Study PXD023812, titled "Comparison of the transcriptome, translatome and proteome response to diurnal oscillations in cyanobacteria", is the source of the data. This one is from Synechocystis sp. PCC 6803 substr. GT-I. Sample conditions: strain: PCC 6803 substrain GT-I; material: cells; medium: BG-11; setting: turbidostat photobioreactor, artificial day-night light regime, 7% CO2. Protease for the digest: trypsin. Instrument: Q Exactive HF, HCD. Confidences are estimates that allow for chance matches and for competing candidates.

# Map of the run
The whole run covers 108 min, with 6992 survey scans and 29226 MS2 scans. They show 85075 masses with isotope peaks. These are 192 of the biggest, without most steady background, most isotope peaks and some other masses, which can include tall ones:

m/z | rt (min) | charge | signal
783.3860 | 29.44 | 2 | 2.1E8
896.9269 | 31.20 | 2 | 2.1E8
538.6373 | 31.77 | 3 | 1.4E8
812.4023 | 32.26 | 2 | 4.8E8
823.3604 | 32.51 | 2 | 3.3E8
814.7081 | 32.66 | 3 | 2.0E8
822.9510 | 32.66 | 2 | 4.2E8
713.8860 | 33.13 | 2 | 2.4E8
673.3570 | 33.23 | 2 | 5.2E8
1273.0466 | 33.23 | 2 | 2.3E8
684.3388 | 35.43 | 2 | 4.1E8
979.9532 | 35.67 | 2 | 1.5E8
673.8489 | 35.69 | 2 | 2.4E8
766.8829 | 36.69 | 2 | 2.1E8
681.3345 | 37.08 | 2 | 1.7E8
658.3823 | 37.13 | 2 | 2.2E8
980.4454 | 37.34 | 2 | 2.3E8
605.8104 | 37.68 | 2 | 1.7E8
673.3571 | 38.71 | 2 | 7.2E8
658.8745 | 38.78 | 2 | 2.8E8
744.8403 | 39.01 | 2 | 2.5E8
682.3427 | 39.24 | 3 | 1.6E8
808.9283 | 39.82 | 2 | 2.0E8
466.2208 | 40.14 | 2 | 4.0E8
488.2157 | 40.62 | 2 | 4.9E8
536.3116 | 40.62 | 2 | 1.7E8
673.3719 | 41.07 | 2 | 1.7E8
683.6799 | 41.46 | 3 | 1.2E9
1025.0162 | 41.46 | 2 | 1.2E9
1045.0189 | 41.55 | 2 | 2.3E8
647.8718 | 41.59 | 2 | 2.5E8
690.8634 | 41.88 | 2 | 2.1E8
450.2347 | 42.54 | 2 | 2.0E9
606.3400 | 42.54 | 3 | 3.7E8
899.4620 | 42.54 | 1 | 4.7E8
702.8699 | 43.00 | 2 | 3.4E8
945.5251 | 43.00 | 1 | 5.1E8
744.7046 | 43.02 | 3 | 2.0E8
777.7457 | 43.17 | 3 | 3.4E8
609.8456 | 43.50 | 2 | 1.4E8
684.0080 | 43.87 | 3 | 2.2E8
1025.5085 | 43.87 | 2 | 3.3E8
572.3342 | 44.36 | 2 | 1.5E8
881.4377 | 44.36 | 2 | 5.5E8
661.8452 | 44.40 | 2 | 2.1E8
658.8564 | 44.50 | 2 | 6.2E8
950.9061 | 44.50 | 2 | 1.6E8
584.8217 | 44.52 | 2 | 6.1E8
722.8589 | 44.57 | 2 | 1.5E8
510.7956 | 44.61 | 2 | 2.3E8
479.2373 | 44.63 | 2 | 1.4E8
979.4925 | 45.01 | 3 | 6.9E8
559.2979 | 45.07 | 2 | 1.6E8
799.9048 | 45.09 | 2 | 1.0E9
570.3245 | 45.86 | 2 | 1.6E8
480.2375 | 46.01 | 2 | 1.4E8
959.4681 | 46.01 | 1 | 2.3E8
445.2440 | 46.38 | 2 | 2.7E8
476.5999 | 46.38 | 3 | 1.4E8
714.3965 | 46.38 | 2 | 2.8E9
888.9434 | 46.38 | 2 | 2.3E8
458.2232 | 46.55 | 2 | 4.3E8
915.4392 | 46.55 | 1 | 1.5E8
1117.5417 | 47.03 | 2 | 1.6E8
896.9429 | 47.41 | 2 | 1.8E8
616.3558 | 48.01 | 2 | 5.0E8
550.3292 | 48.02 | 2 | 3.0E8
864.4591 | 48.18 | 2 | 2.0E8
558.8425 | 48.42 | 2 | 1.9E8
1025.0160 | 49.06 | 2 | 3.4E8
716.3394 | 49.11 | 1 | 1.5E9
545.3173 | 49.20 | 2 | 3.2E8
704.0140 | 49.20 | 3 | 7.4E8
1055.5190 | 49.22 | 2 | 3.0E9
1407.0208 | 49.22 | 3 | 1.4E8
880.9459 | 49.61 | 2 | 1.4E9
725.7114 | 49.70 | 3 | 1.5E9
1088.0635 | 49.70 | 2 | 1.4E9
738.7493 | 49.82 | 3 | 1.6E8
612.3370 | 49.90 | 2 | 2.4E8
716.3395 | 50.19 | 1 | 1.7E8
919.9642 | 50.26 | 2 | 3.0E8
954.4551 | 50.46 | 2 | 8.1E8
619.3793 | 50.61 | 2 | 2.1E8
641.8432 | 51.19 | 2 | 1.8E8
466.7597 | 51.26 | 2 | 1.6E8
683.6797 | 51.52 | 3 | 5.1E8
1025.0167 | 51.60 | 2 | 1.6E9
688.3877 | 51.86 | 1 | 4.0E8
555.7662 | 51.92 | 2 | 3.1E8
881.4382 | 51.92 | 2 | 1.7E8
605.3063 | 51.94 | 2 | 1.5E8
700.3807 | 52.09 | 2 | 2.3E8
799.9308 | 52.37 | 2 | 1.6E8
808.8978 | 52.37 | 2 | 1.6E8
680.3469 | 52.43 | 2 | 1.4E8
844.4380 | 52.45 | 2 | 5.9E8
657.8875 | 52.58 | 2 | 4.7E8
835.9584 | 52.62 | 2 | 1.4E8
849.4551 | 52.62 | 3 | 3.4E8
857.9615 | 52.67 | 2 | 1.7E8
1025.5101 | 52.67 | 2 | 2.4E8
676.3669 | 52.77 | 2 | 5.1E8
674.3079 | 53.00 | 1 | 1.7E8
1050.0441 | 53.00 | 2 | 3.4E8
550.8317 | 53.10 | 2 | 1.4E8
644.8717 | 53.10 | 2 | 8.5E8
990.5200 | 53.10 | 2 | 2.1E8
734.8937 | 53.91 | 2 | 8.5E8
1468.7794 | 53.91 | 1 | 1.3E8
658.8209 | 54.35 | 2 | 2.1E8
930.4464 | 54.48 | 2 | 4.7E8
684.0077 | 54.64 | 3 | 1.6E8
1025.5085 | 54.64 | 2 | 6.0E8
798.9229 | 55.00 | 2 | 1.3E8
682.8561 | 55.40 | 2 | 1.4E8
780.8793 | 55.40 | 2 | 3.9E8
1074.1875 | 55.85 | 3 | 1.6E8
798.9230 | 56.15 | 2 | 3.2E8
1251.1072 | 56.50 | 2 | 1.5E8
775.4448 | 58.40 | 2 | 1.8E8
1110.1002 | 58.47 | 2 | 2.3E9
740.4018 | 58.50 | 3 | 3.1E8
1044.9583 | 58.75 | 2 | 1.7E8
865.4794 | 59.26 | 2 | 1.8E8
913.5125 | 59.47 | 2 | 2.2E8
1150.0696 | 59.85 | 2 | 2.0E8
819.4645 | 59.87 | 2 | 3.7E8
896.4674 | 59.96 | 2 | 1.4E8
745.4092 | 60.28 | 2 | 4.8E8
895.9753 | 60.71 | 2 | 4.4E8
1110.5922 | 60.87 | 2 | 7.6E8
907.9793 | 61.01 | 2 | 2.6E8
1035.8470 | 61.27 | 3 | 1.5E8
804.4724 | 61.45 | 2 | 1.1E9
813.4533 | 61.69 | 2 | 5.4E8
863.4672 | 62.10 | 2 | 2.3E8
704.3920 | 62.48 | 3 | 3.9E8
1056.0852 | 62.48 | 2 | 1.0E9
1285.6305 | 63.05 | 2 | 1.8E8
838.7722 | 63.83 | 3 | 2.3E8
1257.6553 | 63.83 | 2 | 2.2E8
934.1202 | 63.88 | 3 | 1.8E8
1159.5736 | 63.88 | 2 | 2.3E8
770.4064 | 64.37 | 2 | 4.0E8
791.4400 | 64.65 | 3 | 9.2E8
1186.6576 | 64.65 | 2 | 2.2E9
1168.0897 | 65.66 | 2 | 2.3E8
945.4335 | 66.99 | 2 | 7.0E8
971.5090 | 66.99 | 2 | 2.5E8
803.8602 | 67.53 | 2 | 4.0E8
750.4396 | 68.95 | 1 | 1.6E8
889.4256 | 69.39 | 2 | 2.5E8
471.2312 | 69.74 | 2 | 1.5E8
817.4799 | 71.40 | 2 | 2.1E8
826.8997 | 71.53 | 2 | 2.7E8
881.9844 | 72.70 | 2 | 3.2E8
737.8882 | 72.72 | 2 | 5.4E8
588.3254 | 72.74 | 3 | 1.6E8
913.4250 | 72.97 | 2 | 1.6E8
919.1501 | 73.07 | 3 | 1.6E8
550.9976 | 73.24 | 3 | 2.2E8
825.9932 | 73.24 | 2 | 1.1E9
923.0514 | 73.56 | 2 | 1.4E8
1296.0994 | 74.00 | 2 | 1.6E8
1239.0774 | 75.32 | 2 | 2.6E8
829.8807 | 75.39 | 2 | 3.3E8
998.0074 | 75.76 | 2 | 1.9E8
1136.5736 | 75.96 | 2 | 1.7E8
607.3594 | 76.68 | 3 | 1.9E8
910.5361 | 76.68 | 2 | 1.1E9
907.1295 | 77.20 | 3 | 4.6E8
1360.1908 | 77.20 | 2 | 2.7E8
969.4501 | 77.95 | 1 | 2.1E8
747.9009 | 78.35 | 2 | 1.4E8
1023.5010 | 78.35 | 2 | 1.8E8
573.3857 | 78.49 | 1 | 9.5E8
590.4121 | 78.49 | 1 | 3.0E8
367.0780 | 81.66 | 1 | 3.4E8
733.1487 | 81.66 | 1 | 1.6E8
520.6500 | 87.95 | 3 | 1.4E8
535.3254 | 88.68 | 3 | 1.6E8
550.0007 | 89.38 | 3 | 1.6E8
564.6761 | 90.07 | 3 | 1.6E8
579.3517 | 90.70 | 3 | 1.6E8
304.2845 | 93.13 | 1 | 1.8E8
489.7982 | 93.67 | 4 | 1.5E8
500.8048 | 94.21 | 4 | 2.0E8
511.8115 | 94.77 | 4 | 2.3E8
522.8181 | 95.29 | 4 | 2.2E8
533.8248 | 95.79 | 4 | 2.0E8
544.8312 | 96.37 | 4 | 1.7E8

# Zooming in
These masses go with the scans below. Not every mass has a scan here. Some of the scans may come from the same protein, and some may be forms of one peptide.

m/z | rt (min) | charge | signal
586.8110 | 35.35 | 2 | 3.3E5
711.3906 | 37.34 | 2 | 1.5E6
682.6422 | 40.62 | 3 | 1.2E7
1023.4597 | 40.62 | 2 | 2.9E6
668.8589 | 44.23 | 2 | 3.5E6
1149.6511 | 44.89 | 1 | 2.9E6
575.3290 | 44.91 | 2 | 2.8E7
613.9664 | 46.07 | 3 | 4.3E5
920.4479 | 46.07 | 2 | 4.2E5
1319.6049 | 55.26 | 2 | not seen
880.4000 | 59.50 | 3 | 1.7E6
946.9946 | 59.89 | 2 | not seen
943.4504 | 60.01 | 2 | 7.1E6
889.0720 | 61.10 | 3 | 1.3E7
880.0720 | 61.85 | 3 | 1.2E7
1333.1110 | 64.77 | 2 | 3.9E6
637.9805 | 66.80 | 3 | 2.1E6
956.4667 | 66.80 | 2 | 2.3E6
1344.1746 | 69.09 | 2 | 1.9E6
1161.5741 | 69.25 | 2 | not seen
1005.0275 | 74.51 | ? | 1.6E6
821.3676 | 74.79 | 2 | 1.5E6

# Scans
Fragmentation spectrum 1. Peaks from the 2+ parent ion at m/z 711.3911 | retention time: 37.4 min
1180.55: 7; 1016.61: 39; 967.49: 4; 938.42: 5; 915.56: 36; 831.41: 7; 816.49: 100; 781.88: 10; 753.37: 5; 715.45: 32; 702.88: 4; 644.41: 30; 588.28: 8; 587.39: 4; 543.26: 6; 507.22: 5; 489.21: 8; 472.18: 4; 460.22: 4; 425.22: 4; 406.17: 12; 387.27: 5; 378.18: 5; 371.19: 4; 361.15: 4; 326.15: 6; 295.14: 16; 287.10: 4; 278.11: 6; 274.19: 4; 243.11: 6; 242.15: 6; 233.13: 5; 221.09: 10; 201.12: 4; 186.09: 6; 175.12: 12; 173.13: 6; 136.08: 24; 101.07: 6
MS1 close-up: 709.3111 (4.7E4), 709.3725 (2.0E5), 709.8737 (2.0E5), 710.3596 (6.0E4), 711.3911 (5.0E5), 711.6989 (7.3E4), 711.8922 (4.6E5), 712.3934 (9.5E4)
Peptide call: YGGQTVTAGSIIVR (high, 99%)
Identified fragments: 175.12 [y1 +R] | 274.19 [y2 +V] | 387.27 [y3 +I] | 587.39 [y5 +SI] | 644.41 [y6 +G] | 715.45 [y7 +A] | 816.49 [y8 +T] | 915.56 [y9 +V] | 1016.61 [y10 +T] | 221.09 [b2 +YG] | 278.11 [b3 +G] | 406.17 [b4 +Q] | 507.22 [b5 +T] | 489.21 [b5-H2O] | 588.28 [b6-H2O] | 378.18 [a4] | 702.88 [p-NH3++] | 173.13 [int. TV-CO] | 186.09 [int. GQ] | 201.12 [int. TV] | 243.11 [int. GGQ] | 101.07 [imm. Q] | 136.08 [imm. Y]

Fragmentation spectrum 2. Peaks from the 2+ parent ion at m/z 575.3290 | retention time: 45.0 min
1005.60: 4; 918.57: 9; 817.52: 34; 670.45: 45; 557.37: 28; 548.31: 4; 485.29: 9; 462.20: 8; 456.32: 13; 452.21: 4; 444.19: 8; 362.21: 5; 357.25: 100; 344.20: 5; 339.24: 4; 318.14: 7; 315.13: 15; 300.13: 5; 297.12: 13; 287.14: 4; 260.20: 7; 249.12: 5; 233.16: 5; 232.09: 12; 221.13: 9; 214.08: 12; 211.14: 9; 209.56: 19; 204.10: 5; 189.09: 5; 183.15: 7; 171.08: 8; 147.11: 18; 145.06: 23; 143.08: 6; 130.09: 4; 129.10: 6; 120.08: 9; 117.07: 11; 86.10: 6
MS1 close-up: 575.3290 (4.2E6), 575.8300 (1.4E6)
Peptide call: SGSTFITVPLK (high, 99%)
Identified fragments: 147.11 [y1 +K] | 260.20 [y2 +L] | 357.25 [y3 +P] | 456.32 [y4 +V] | 557.37 [y5 +T] | 670.45 [y6 +I] | 817.52 [y7 +F] | 918.57 [y8 +T] | 1005.60 [y9 +S] | 145.06 [b2 +SG] | 232.09 [b3 +S] | 129.10 [y1-H2O] | 130.09 [y1-NH3] | 339.24 [y3-H2O] | 214.08 [b3-H2O] | 315.13 [b4-H2O] | 462.20 [b5-H2O] | 117.07 [a2] | 204.10 [a3] | 171.08 [int. ST-H2O] | 183.15 [int. PL-CO] | 189.09 [int. ST] | 211.14 [int. PL] | 221.13 [int. TF-CO] | 249.12 [int. TF] | 344.20 [int. TFI-H2O] | 362.21 [int. TFI] | 86.10 [imm. L/I] | 120.08 [imm. F]

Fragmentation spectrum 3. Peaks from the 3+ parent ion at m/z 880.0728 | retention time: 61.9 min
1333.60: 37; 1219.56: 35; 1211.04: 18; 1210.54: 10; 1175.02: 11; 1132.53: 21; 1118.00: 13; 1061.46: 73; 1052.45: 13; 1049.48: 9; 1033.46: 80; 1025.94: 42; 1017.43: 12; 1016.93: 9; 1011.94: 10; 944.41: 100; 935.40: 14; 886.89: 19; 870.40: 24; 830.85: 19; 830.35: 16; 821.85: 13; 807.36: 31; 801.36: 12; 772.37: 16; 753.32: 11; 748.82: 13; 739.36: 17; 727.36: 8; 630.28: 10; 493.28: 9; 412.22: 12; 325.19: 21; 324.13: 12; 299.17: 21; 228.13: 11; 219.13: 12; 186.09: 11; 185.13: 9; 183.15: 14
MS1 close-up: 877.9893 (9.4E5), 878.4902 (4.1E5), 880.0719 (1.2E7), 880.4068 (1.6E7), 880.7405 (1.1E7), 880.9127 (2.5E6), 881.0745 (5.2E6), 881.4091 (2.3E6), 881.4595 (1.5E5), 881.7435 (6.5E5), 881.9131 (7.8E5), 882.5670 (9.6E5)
Peptide call: AN[Deamidated]HGLSGDARDEANSYLDYAINALS (medium, 80%)
Identified fragments: 219.13 [y2 +LS] | 324.13 [b3 +AN[Deamidated]H] | 753.32 [b8] | 748.82 [b15++] | 830.35 [b16++ +Y] | 886.89 [b17++ +L] | 944.41 [b18++ +D] | 1025.94 [b19++ +Y] | 1061.46 [b20++ +A] | 1118.00 [b21++ +I] | 1175.02 [b22++ +N] | 1210.54 [b23++ +A] | 935.40 [b18-H2O++] | 1016.93 [b19-H2O++] | 1017.43 [b19-NH3++] | 1052.45 [b20-H2O++] | 185.13 [int. AI] | 186.09 [int. AN] | 228.13 [int. IN] | 299.17 [int. AIN] | 830.85 [b16++ iso1] | 1211.04 [b23++ iso1]

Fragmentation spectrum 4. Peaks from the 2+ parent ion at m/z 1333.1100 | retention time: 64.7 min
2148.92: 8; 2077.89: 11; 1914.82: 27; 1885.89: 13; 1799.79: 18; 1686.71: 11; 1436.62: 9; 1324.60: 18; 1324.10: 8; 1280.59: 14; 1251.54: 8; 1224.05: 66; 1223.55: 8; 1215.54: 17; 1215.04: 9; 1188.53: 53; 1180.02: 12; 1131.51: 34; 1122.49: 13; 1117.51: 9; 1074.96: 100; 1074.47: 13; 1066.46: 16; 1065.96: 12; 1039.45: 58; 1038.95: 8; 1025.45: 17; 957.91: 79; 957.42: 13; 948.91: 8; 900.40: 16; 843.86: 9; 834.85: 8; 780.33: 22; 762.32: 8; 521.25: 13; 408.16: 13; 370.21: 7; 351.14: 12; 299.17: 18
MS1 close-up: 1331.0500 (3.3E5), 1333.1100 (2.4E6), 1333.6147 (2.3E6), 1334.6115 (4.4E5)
Peptide call: [Formyl]-ANHGLSGDARDEANSYLDYAINALS (medium, 80%)
Identified fragments: 1885.89 [y17] | 351.14 [b3 +[Formyl]-ANH] | 408.16 [b4 +G] | 521.25 [b5 +L] | 780.33 [b8 +SGD] | 1122.49 [b11 +ARD] | 1251.54 [b12 +E] | 1436.62 [b14 +AN] | 762.32 [b15++ +S] | 1686.71 [b16 +Y] | 843.86 [b16++] | 1799.79 [b17 +L] | 900.40 [b17++] | 1914.82 [b18 +D] | 957.91 [b18++] | 2077.89 [b19 +Y] | 1039.45 [b19++] | 2148.92 [b20 +A] | 1074.96 [b20++] | 1131.51 [b21++ +I] | 1188.53 [b22++ +N] | 1224.05 [b23++ +A] | 1280.59 [b24++ +L] | 834.85 [b16-H2O++] | 948.91 [b18-H2O++] | 1065.96 [b20-H2O++] | 1066.46 [b20-NH3++] | 1180.02 [b22-NH3++] | 1215.04 [b23-H2O++] | 1215.54 [b23-NH3++] | 1223.55 [a12] | 1324.10 [p-H2O++] | 1324.60 [p-NH3++] | 299.17 [int. AIN] | 370.21 [int. AINA]

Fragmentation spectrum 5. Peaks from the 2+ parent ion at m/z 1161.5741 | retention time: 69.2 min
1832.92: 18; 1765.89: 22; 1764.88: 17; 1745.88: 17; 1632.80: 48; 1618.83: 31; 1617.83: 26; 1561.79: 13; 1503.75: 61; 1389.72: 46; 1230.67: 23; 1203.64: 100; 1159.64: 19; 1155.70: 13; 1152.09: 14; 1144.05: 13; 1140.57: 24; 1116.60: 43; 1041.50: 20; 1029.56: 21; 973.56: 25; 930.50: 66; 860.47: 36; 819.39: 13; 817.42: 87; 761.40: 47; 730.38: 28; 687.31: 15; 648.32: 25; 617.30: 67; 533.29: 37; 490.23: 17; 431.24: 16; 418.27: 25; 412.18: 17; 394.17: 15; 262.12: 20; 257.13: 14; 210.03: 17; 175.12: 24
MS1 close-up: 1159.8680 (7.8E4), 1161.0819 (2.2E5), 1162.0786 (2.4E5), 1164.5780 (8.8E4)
Peptide call: FGGLDSLENWSSVLSLGEQQR (high, 99%)
Identified fragments: 175.12 [y1 +R] | 431.24 [y3 +QQ] | 617.30 [y5 +GE] | 730.38 [y6 +L] | 817.42 [y7 +S] | 930.50 [y8 +L] | 1029.56 [y9 +V] | 1116.60 [y10 +S] | 1203.64 [y11 +S] | 1389.72 [y12 +W] | 1503.75 [y13 +N] | 1632.80 [y14 +E] | 1745.88 [y15 +L] | 1832.92 [y16 +S] | 262.12 [b3 +FGG] | 490.23 [b5 +LD] | 819.39 [b8 +SLE] | 257.13 [int. QQ]

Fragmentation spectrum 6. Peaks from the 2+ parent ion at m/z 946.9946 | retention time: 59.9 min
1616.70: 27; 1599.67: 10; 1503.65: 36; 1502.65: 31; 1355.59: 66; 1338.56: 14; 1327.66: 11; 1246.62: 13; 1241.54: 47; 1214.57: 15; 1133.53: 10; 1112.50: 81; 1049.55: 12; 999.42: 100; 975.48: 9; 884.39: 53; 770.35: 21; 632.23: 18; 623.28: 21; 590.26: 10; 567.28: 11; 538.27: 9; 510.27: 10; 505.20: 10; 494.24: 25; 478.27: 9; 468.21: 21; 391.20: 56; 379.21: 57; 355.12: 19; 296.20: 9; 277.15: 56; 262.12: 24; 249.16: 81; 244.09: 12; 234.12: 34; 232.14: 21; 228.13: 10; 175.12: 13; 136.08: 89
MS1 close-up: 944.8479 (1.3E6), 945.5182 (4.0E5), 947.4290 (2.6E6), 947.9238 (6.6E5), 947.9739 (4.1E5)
Peptide call: ITVFSVLETDEDNAVIK (low, 50%); alternatively SEELLGAASNRYNITVR (very low, 10%)
Identified fragments, assuming the first: 1133.53 [y10] | 567.28 [y10++] | 1246.62 [y11 +L] | 494.24 [y9-NH3++] | 1327.66 [y12-H2O] | 296.20 [b3-H2O]
Further peaks fit a co-eluting peptide: YLNFNEIDNFEDFGR (2+, m/z 946.93): 175.12 [y1] | 232.14 [y2] | 277.15 [b2] | 379.21 [y3] | 391.20 [b3] | 538.27 [b4] | 623.28 [y5] | 770.35 [y6] | 884.39 [y7] | 999.42 [y8] | 1112.50 [y9] | 1241.54 [y10] | 1355.59 [y11] | 1502.65 [y12] | 1616.70 [y13]

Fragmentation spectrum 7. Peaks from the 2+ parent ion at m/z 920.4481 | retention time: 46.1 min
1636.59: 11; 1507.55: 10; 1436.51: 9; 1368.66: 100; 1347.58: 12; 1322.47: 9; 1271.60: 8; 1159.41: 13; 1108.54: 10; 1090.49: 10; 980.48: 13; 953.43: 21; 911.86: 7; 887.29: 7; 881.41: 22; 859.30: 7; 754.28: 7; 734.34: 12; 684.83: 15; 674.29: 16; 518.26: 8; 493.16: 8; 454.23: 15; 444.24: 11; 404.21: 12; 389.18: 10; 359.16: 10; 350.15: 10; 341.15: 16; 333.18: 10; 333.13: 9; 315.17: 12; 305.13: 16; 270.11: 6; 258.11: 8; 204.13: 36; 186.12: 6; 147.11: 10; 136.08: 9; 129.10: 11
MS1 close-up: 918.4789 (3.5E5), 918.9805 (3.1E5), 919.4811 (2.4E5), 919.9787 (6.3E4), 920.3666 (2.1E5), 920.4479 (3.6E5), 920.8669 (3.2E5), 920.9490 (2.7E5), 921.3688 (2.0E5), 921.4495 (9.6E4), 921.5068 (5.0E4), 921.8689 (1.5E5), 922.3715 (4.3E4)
Peptide call: AGETLPYQVFSQESQR (high, 99%)
Identified fragments: 734.34 [y6] | 881.41 [y7 +F] | 980.48 [y8 +V] | 1108.54 [y9 +Q] | 1271.60 [y10 +Y] | 1368.66 [y11 +P] | 684.83 [y11++] | 258.11 [b3 +AGE] | 359.16 [b4 +T] | 341.15 [b4-H2O] | 454.23 [b5-H2O] | 389.18 [int. PYQ] | 136.08 [imm. Y]

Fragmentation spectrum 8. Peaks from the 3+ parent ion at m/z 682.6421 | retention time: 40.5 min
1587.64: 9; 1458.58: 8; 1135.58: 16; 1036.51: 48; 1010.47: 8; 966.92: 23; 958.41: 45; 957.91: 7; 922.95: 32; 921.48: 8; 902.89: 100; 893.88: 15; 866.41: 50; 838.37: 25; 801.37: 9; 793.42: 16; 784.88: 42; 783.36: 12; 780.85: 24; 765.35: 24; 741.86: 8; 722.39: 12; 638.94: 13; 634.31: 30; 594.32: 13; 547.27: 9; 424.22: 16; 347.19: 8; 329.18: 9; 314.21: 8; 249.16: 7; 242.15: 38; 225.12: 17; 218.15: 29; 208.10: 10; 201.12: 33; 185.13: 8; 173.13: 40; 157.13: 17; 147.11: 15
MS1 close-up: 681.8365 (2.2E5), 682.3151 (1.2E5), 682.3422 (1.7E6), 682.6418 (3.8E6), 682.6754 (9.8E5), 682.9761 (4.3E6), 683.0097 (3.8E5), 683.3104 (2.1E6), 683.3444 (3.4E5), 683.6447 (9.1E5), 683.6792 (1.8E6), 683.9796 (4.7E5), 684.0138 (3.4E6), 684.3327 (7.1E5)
Peptide call: LQEDTERDFFMSAEEAK (high, 99%)
Identified fragments: 147.11 [y1 +K] | 218.15 [y2 +A] | 347.19 [y3 +E] | 547.27 [y5 +AE] | 634.31 [y6 +S] | 765.35 [y7 +M] | 780.85 [y13++] | 838.37 [y14++ +D] | 902.89 [y15++ +E] | 966.92 [y16++ +Q] | 242.15 [b2 +LQ] | 201.12 [y2-NH3] | 329.18 [y3-H2O] | 893.88 [y15-H2O++] | 957.91 [y16-H2O++] | 958.41 [y16-NH3++] | 225.12 [b2-NH3]

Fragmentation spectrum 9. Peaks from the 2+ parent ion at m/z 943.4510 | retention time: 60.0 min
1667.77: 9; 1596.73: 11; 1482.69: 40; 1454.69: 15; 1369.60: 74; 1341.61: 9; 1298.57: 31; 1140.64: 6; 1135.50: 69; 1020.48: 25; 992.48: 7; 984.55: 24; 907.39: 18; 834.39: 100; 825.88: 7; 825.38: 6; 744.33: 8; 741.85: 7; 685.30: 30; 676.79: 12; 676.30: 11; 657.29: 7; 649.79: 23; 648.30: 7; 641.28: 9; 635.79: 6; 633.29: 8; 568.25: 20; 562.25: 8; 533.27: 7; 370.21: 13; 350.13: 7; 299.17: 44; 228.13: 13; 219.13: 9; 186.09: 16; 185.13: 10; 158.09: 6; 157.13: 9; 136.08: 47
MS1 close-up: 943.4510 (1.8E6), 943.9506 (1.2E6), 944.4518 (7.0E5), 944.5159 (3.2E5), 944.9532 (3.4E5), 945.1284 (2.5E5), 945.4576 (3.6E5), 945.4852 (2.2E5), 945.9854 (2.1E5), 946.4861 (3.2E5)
Peptide call: ARDEANSYLDYAINALS (high, 99%)
Identified fragments: 219.13 [y2 +LS] | 657.29 [b6] | 744.33 [b7 +S] | 907.39 [b8 +Y] | 1020.48 [b9 +L] | 1135.50 [b10 +D] | 568.25 [b10++] | 1298.57 [b11 +Y] | 649.79 [b11++] | 1369.60 [b12 +A] | 685.30 [b12++] | 1482.69 [b13 +I] | 741.85 [b13++] | 1596.73 [b14 +N] | 1667.77 [b15 +A] | 834.39 [b15++] | 641.28 [b11-NH3++] | 676.30 [b12-H2O++] | 676.79 [b12-NH3++] | 825.38 [b15-H2O++] | 825.88 [b15-NH3++] | 992.48 [a9] | 1341.61 [a12] | 1454.69 [a13] | 157.13 [int. AI-CO] | 158.09 [int. AN-CO] | 185.13 [int. AI] | 186.09 [int. AN] | 228.13 [int. IN] | 299.17 [int. AIN] | 350.13 [int. DYA] | 370.21 [int. AINA] | 136.08 [imm. Y]

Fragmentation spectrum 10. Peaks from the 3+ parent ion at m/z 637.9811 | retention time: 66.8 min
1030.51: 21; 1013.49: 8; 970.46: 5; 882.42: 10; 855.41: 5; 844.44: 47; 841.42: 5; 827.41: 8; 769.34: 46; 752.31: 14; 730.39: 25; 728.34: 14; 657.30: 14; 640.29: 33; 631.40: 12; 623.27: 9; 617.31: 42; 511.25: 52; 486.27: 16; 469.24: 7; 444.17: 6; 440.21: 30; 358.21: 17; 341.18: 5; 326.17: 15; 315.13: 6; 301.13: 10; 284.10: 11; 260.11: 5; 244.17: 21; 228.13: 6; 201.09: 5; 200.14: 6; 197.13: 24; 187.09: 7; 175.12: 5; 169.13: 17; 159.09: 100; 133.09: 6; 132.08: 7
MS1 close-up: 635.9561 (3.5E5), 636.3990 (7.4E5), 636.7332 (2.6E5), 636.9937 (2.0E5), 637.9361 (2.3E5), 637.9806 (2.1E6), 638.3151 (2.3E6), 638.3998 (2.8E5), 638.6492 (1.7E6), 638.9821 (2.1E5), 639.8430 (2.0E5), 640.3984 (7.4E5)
Peptide call: [Delta:H(2)C(2)]-VAENAEELWNLMQNPK (fairly high, 90%)
Identified fragments: 244.17 [y2 +PK] | 358.21 [y3 +N] | 486.27 [y4 +Q] | 617.31 [y5 +M] | 730.39 [y6 +L] | 844.44 [y7 +N] | 1030.51 [y8 +W] | 197.13 [b2 +[Delta:H(2)C(2)]-VA] | 326.17 [b3 +E] | 440.21 [b4 +N] | 511.25 [b5 +A] | 640.29 [b6 +E] | 769.34 [b7 +E] | 882.42 [b8 +L] | 341.18 [y3-NH3] | 469.24 [y4-NH3] | 827.41 [y7-NH3] | 1013.49 [y8-NH3] | 623.27 [b6-NH3] | 752.31 [b7-NH3] | 169.13 [a2] | 200.14 [int. NL-CO] | 201.09 [int. AE] | 228.13 [int. NL] | 260.11 [int. MQ] | 301.13 [int. WN] | 315.13 [int. AEN] | 444.17 [int. ENAE] | 159.09 [imm. W]

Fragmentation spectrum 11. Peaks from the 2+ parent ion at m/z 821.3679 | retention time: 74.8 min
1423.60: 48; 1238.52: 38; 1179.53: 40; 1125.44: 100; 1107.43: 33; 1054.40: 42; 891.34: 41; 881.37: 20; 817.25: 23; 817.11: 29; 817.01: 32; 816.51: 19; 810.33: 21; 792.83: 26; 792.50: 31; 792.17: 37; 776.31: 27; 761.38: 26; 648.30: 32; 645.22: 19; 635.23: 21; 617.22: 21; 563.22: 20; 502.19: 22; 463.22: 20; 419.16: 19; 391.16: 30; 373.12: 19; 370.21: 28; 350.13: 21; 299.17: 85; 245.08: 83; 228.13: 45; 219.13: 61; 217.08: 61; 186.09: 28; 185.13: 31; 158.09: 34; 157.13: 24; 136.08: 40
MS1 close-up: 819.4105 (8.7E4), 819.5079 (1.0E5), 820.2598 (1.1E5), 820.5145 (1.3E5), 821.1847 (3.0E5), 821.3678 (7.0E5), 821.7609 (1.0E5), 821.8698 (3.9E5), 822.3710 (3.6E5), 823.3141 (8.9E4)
Relative to scan 9, the neutral mass is about 244.17 Da lighter. Recurring here: scan 9's y2. Shifted by that mass: that scan's b9 to 776.31 (b7 here), b10 to 891.34 (b8 here), b11 to 1054.40 (b9 here), b12 to 1125.44 (b10 here), b13 to 1238.52 (b11 here).
Peptide call: DEAN[Ammonia-loss]SYLDYAINALS (medium, 70%)
Identified fragments: 219.13 [y2 +LS] | 245.08 [b2 +DE] | 776.31 [b7] | 891.34 [b8 +D] | 1054.40 [b9 +Y] | 1125.44 [b10 +A] | 1238.52 [b11 +I] | 1423.60 [b13 +NA] | 645.22 [b6-H2O] | 1107.43 [b10-H2O] | 217.08 [a2] | 157.13 [int. AI-CO] | 158.09 [int. NA-CO] | 185.13 [int. AI] | 186.09 [int. NA] | 228.13 [int. IN] | 299.17 [int. AIN] | 350.13 [int. DYA] | 370.21 [int. AINA] | 419.16 [int. AN[Ammonia-loss]SY] | 463.22 [int. LDYA] | 136.08 [imm. Y]

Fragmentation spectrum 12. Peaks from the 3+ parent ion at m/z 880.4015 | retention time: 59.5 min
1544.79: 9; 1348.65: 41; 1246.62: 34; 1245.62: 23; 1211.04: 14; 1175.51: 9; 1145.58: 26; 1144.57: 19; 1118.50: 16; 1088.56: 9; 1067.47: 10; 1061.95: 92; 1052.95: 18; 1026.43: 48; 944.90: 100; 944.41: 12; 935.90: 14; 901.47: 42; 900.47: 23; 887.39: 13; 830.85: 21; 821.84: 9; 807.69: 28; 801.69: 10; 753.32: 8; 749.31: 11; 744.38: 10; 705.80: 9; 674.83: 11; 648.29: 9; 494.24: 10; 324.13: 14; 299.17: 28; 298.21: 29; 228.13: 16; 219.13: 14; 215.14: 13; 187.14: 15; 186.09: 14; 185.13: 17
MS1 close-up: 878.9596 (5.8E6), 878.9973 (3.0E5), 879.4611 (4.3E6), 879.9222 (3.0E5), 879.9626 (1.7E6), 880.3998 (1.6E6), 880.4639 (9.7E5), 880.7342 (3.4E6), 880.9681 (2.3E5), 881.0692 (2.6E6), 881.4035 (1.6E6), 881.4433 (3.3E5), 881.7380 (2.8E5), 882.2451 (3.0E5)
Against scan 9, this peptide measures about 753.30 Da heavier. Recurring here: that scan's y2. Moved by the same mass, divided by the ion's charge: that scan's b10++ to 944.90 (b18++ here), b11++ to 1026.43 (b19++ here), b12++ to 1061.95 (b20++ here), b13++ to 1118.50 (b21++ here), b15++ to 1211.04 (b23++ here).
Peptide call: AN[Deamidated]HGLSGDARDEAN[Deamidated]SYLDYAINALS (fairly high, 90%)
Identified fragments: 219.13 [y2 +LS] | 324.13 [b3 +AN[Deamidated]H] | 494.24 [b5 +GL] | 753.32 [b8 +SGD] | 648.29 [b13++] | 705.80 [b14++ +N[Deamidated]] | 749.31 [b15++ +S] | 830.85 [b16++ +Y] | 887.39 [b17++ +L] | 944.90 [b18++ +D] | 1026.43 [b19++ +Y] | 1061.95 [b20++ +A] | 1118.50 [b21++ +I] | 1175.51 [b22++ +N] | 1211.04 [b23++ +A] | 821.84 [b16-H2O++] | 935.90 [b18-H2O++] | 1052.95 [b20-H2O++] | 185.13 [int. AI] | 186.09 [int. NA] | 228.13 [int. IN] | 299.17 [int. AIN]

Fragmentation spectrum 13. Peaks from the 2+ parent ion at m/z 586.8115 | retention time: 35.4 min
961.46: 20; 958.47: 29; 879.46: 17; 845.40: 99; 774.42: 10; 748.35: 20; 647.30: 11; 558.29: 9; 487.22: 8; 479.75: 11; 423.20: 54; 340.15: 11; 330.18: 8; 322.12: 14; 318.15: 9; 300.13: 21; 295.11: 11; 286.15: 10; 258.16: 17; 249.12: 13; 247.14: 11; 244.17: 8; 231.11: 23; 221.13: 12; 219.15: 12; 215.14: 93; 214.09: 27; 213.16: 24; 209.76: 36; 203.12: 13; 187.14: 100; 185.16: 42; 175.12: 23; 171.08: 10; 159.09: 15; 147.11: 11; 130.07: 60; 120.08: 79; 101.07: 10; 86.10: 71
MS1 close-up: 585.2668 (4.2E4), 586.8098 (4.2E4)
Peptide call: TILPTEEVDR (high, 99%)
Identified fragments: 175.12 [y1 +R] | 647.30 [y5] | 748.35 [y6 +T] | 845.40 [y7 +P] | 423.20 [y7++] | 479.75 [y8++ +L] | 215.14 [b2 +TI] | 187.14 [a2] | 86.10 [imm. L/I]

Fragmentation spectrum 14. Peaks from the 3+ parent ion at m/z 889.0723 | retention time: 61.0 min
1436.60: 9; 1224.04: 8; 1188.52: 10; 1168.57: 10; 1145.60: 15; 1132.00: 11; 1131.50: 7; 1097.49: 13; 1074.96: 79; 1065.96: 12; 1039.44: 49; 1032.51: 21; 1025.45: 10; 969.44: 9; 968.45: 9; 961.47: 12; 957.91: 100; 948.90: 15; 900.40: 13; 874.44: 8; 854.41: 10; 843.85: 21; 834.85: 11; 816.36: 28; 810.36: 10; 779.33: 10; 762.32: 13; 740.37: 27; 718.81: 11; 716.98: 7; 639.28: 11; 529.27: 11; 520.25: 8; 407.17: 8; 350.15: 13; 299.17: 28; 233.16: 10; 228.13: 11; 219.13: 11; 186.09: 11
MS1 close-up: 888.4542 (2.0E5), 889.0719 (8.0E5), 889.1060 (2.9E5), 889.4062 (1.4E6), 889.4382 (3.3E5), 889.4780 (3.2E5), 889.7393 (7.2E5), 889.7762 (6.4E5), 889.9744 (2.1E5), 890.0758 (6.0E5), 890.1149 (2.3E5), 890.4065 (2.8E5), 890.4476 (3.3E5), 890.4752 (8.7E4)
Peptide call: ANHGLS[Formyl]GDARDEANSYLDYAINALS (very low, 30%)
Identified fragments: 219.13 [y2 +LS] | 186.09 [b2 +AN] | 1436.60 [b14] | 718.81 [b14++] | 762.32 [b15++ +S] | 843.85 [b16++ +Y] | 900.40 [b17++ +L] | 957.91 [b18++ +D] | 1039.44 [b19++ +Y] | 1074.96 [b20++ +A] | 1131.50 [b21++ +I] | 1188.52 [b22++ +N] | 1224.04 [b23++ +A] | 834.85 [b16-H2O++] | 948.90 [b18-H2O++] | 1065.96 [b20-H2O++] | 228.13 [int. IN] | 299.17 [int. AIN] | 1132.00 [b21++ iso1]

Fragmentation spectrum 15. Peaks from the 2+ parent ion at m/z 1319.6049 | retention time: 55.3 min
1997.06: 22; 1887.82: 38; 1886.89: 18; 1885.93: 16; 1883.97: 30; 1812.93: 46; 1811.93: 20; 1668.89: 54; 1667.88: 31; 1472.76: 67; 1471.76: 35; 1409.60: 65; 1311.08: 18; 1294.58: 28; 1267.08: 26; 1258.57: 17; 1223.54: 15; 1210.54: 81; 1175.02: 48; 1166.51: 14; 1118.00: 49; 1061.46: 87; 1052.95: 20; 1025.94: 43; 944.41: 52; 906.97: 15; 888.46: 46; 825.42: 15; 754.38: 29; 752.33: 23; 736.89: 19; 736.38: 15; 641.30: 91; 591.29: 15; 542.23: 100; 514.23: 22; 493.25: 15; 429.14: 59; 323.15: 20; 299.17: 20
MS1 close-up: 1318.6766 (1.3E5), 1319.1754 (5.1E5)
Relative to scan 12, this peptide measures about 0.99 Da lighter. Shifted by that mass, divided by the ion's charge: scan 12's b3 to 323.15, b5 to 493.25, b8 to 752.33, b18++ to 944.41, b19++ to 1025.94.
Peptide call: ANHGLSGDARDEAN[Deamidated]SYLDYAINALS (high, 99%)
Identified fragments: 323.15 [b3 +ANH] | 493.25 [b5 +GL] | 752.33 [b8 +SGD] | 1223.54 [b12] | 1294.58 [b13 +A] | 1409.60 [b14 +N[Deamidated]] | 1887.82 [b18] | 944.41 [b18++] | 1025.94 [b19++ +Y] | 1061.46 [b20++ +A] | 1118.00 [b21++ +I] | 1175.02 [b22++ +N] | 1210.54 [b23++ +A] | 1267.08 [b24++ +L] | 1052.95 [b20-NH3++] | 1166.51 [b22-NH3++] | 1258.57 [b24-NH3++] | 1311.08 [p-NH3++] | 299.17 [int. AIN]

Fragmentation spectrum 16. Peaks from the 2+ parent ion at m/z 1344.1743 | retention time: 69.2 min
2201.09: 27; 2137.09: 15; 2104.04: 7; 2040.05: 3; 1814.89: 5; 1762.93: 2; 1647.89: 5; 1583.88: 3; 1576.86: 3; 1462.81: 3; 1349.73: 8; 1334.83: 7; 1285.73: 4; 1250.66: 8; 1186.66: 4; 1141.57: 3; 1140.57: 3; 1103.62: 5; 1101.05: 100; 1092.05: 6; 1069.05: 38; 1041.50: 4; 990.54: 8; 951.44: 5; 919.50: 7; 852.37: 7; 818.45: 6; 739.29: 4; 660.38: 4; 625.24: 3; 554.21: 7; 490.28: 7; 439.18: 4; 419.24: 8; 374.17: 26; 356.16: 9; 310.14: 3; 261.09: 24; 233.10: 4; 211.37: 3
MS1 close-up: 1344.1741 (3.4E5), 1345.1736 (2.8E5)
Peptide call: EMLLPPDEDANIVM[Oxidation]LATGTGIAPFR (high, 99%)
Identified fragments: 419.24 [y3 +PFR] | 490.28 [y4 +A] | 660.38 [y6 +GI] | 818.45 [y8 +GT] | 919.50 [y9 +T] | 990.54 [y10 +A] | 1103.62 [y11 +L] | 1250.66 [y12 +M[Oxidation]] | 1349.73 [y13 +V] | 1462.81 [y14 +I] | 1576.86 [y15 +N] | 1647.89 [y16 +A] | 1762.93 [y17 +D] | 2104.04 [y20 +PDE] | 2201.09 [y21 +P] | 1101.05 [y21++] | 261.09 [b2 +EM] | 374.17 [b3 +L] | 1186.66 [y12-CH4SO] | 1285.73 [y13-CH4SO] | 1583.88 [y16-CH4SO] | 2040.05 [y20-CH4SO] | 2137.09 [y21-CH4SO] | 1069.05 [y21-CH4SO++] | 1092.05 [y21-H2O++] | 356.16 [b3-H2O] | 233.10 [a2] | 310.14 [int. PPD] | 439.18 [int. PPDE] | 554.21 [int. PPDED] | 625.24 [int. PPDEDA]

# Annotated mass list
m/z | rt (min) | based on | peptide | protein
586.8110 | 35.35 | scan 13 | TILPTEEVDR | Sll0321 protein (Q55639)
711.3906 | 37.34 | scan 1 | YGGQTVTAGSIIVR | rpmA
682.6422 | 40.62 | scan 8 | LQEDTERDFFMSAEEAK | clpP2
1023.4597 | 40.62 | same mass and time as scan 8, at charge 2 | LQEDTERDFFMSAEEAK | clpP2
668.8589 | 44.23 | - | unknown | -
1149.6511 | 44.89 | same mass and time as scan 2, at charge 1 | SGSTFITVPLK | petH
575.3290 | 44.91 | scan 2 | SGSTFITVPLK | petH
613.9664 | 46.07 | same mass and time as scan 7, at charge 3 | AGETLPYQVFSQESQR | Sll1064 protein (P72631)
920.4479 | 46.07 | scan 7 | AGETLPYQVFSQESQR | Sll1064 protein (P72631)
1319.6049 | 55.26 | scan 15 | ANHGLSGDARDEAN[Deamidated]SYLDYAINALS | cpcA
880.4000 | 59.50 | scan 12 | AN[Deamidated]HGLSGDARDEAN[Deamidated]SYLDYAINALS | cpcA
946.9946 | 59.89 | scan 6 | ITVFSVLETDEDNAVIK (uncertain) | Sll1064 protein (P72631), if the peptide is right
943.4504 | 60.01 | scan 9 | ARDEANSYLDYAINALS | cpcA
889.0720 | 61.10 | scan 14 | ANHGLS[Formyl]GDARDEANSYLDYAINALS (only a guess) | cpcA, if the peptide is right
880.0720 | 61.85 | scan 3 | AN[Deamidated]HGLSGDARDEANSYLDYAINALS (uncertain) | cpcA, if the peptide is right
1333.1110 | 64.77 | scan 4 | [Formyl]-ANHGLSGDARDEANSYLDYAINALS (uncertain) | cpcA, if the peptide is right
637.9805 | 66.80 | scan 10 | [Delta:H(2)C(2)]-VAENAEELWNLMQNPK | petH
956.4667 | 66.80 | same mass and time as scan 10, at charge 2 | [Delta:H(2)C(2)]-VAENAEELWNLMQNPK | petH
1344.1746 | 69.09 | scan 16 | EMLLPPDEDANIVM[Oxidation]LATGTGIAPFR | petH
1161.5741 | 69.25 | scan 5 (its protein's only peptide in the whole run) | FGGLDSLENWSSVLSLGEQQR | sll0182 (rests on one peptide)
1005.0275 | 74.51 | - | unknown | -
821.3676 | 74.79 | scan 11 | DEAN[Ammonia-loss]SYLDYAINALS (uncertain) | cpcA, if the peptide is right

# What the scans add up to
- Scans 2, 10 and 16: 3 peptides of Ferredoxin--NADP reductase (petH, Q55318). These scans cover residues 44-54, 253-277 and 350-365 of its 413 residues.
- Scans 9, 12 and 15: 2 peptides of C-phycocyanin alpha subunit (cpcA, Q54715). These scans cover residues 138-162 of its 162 residues. Scans 3, 4, 11 and 14 may belong here too.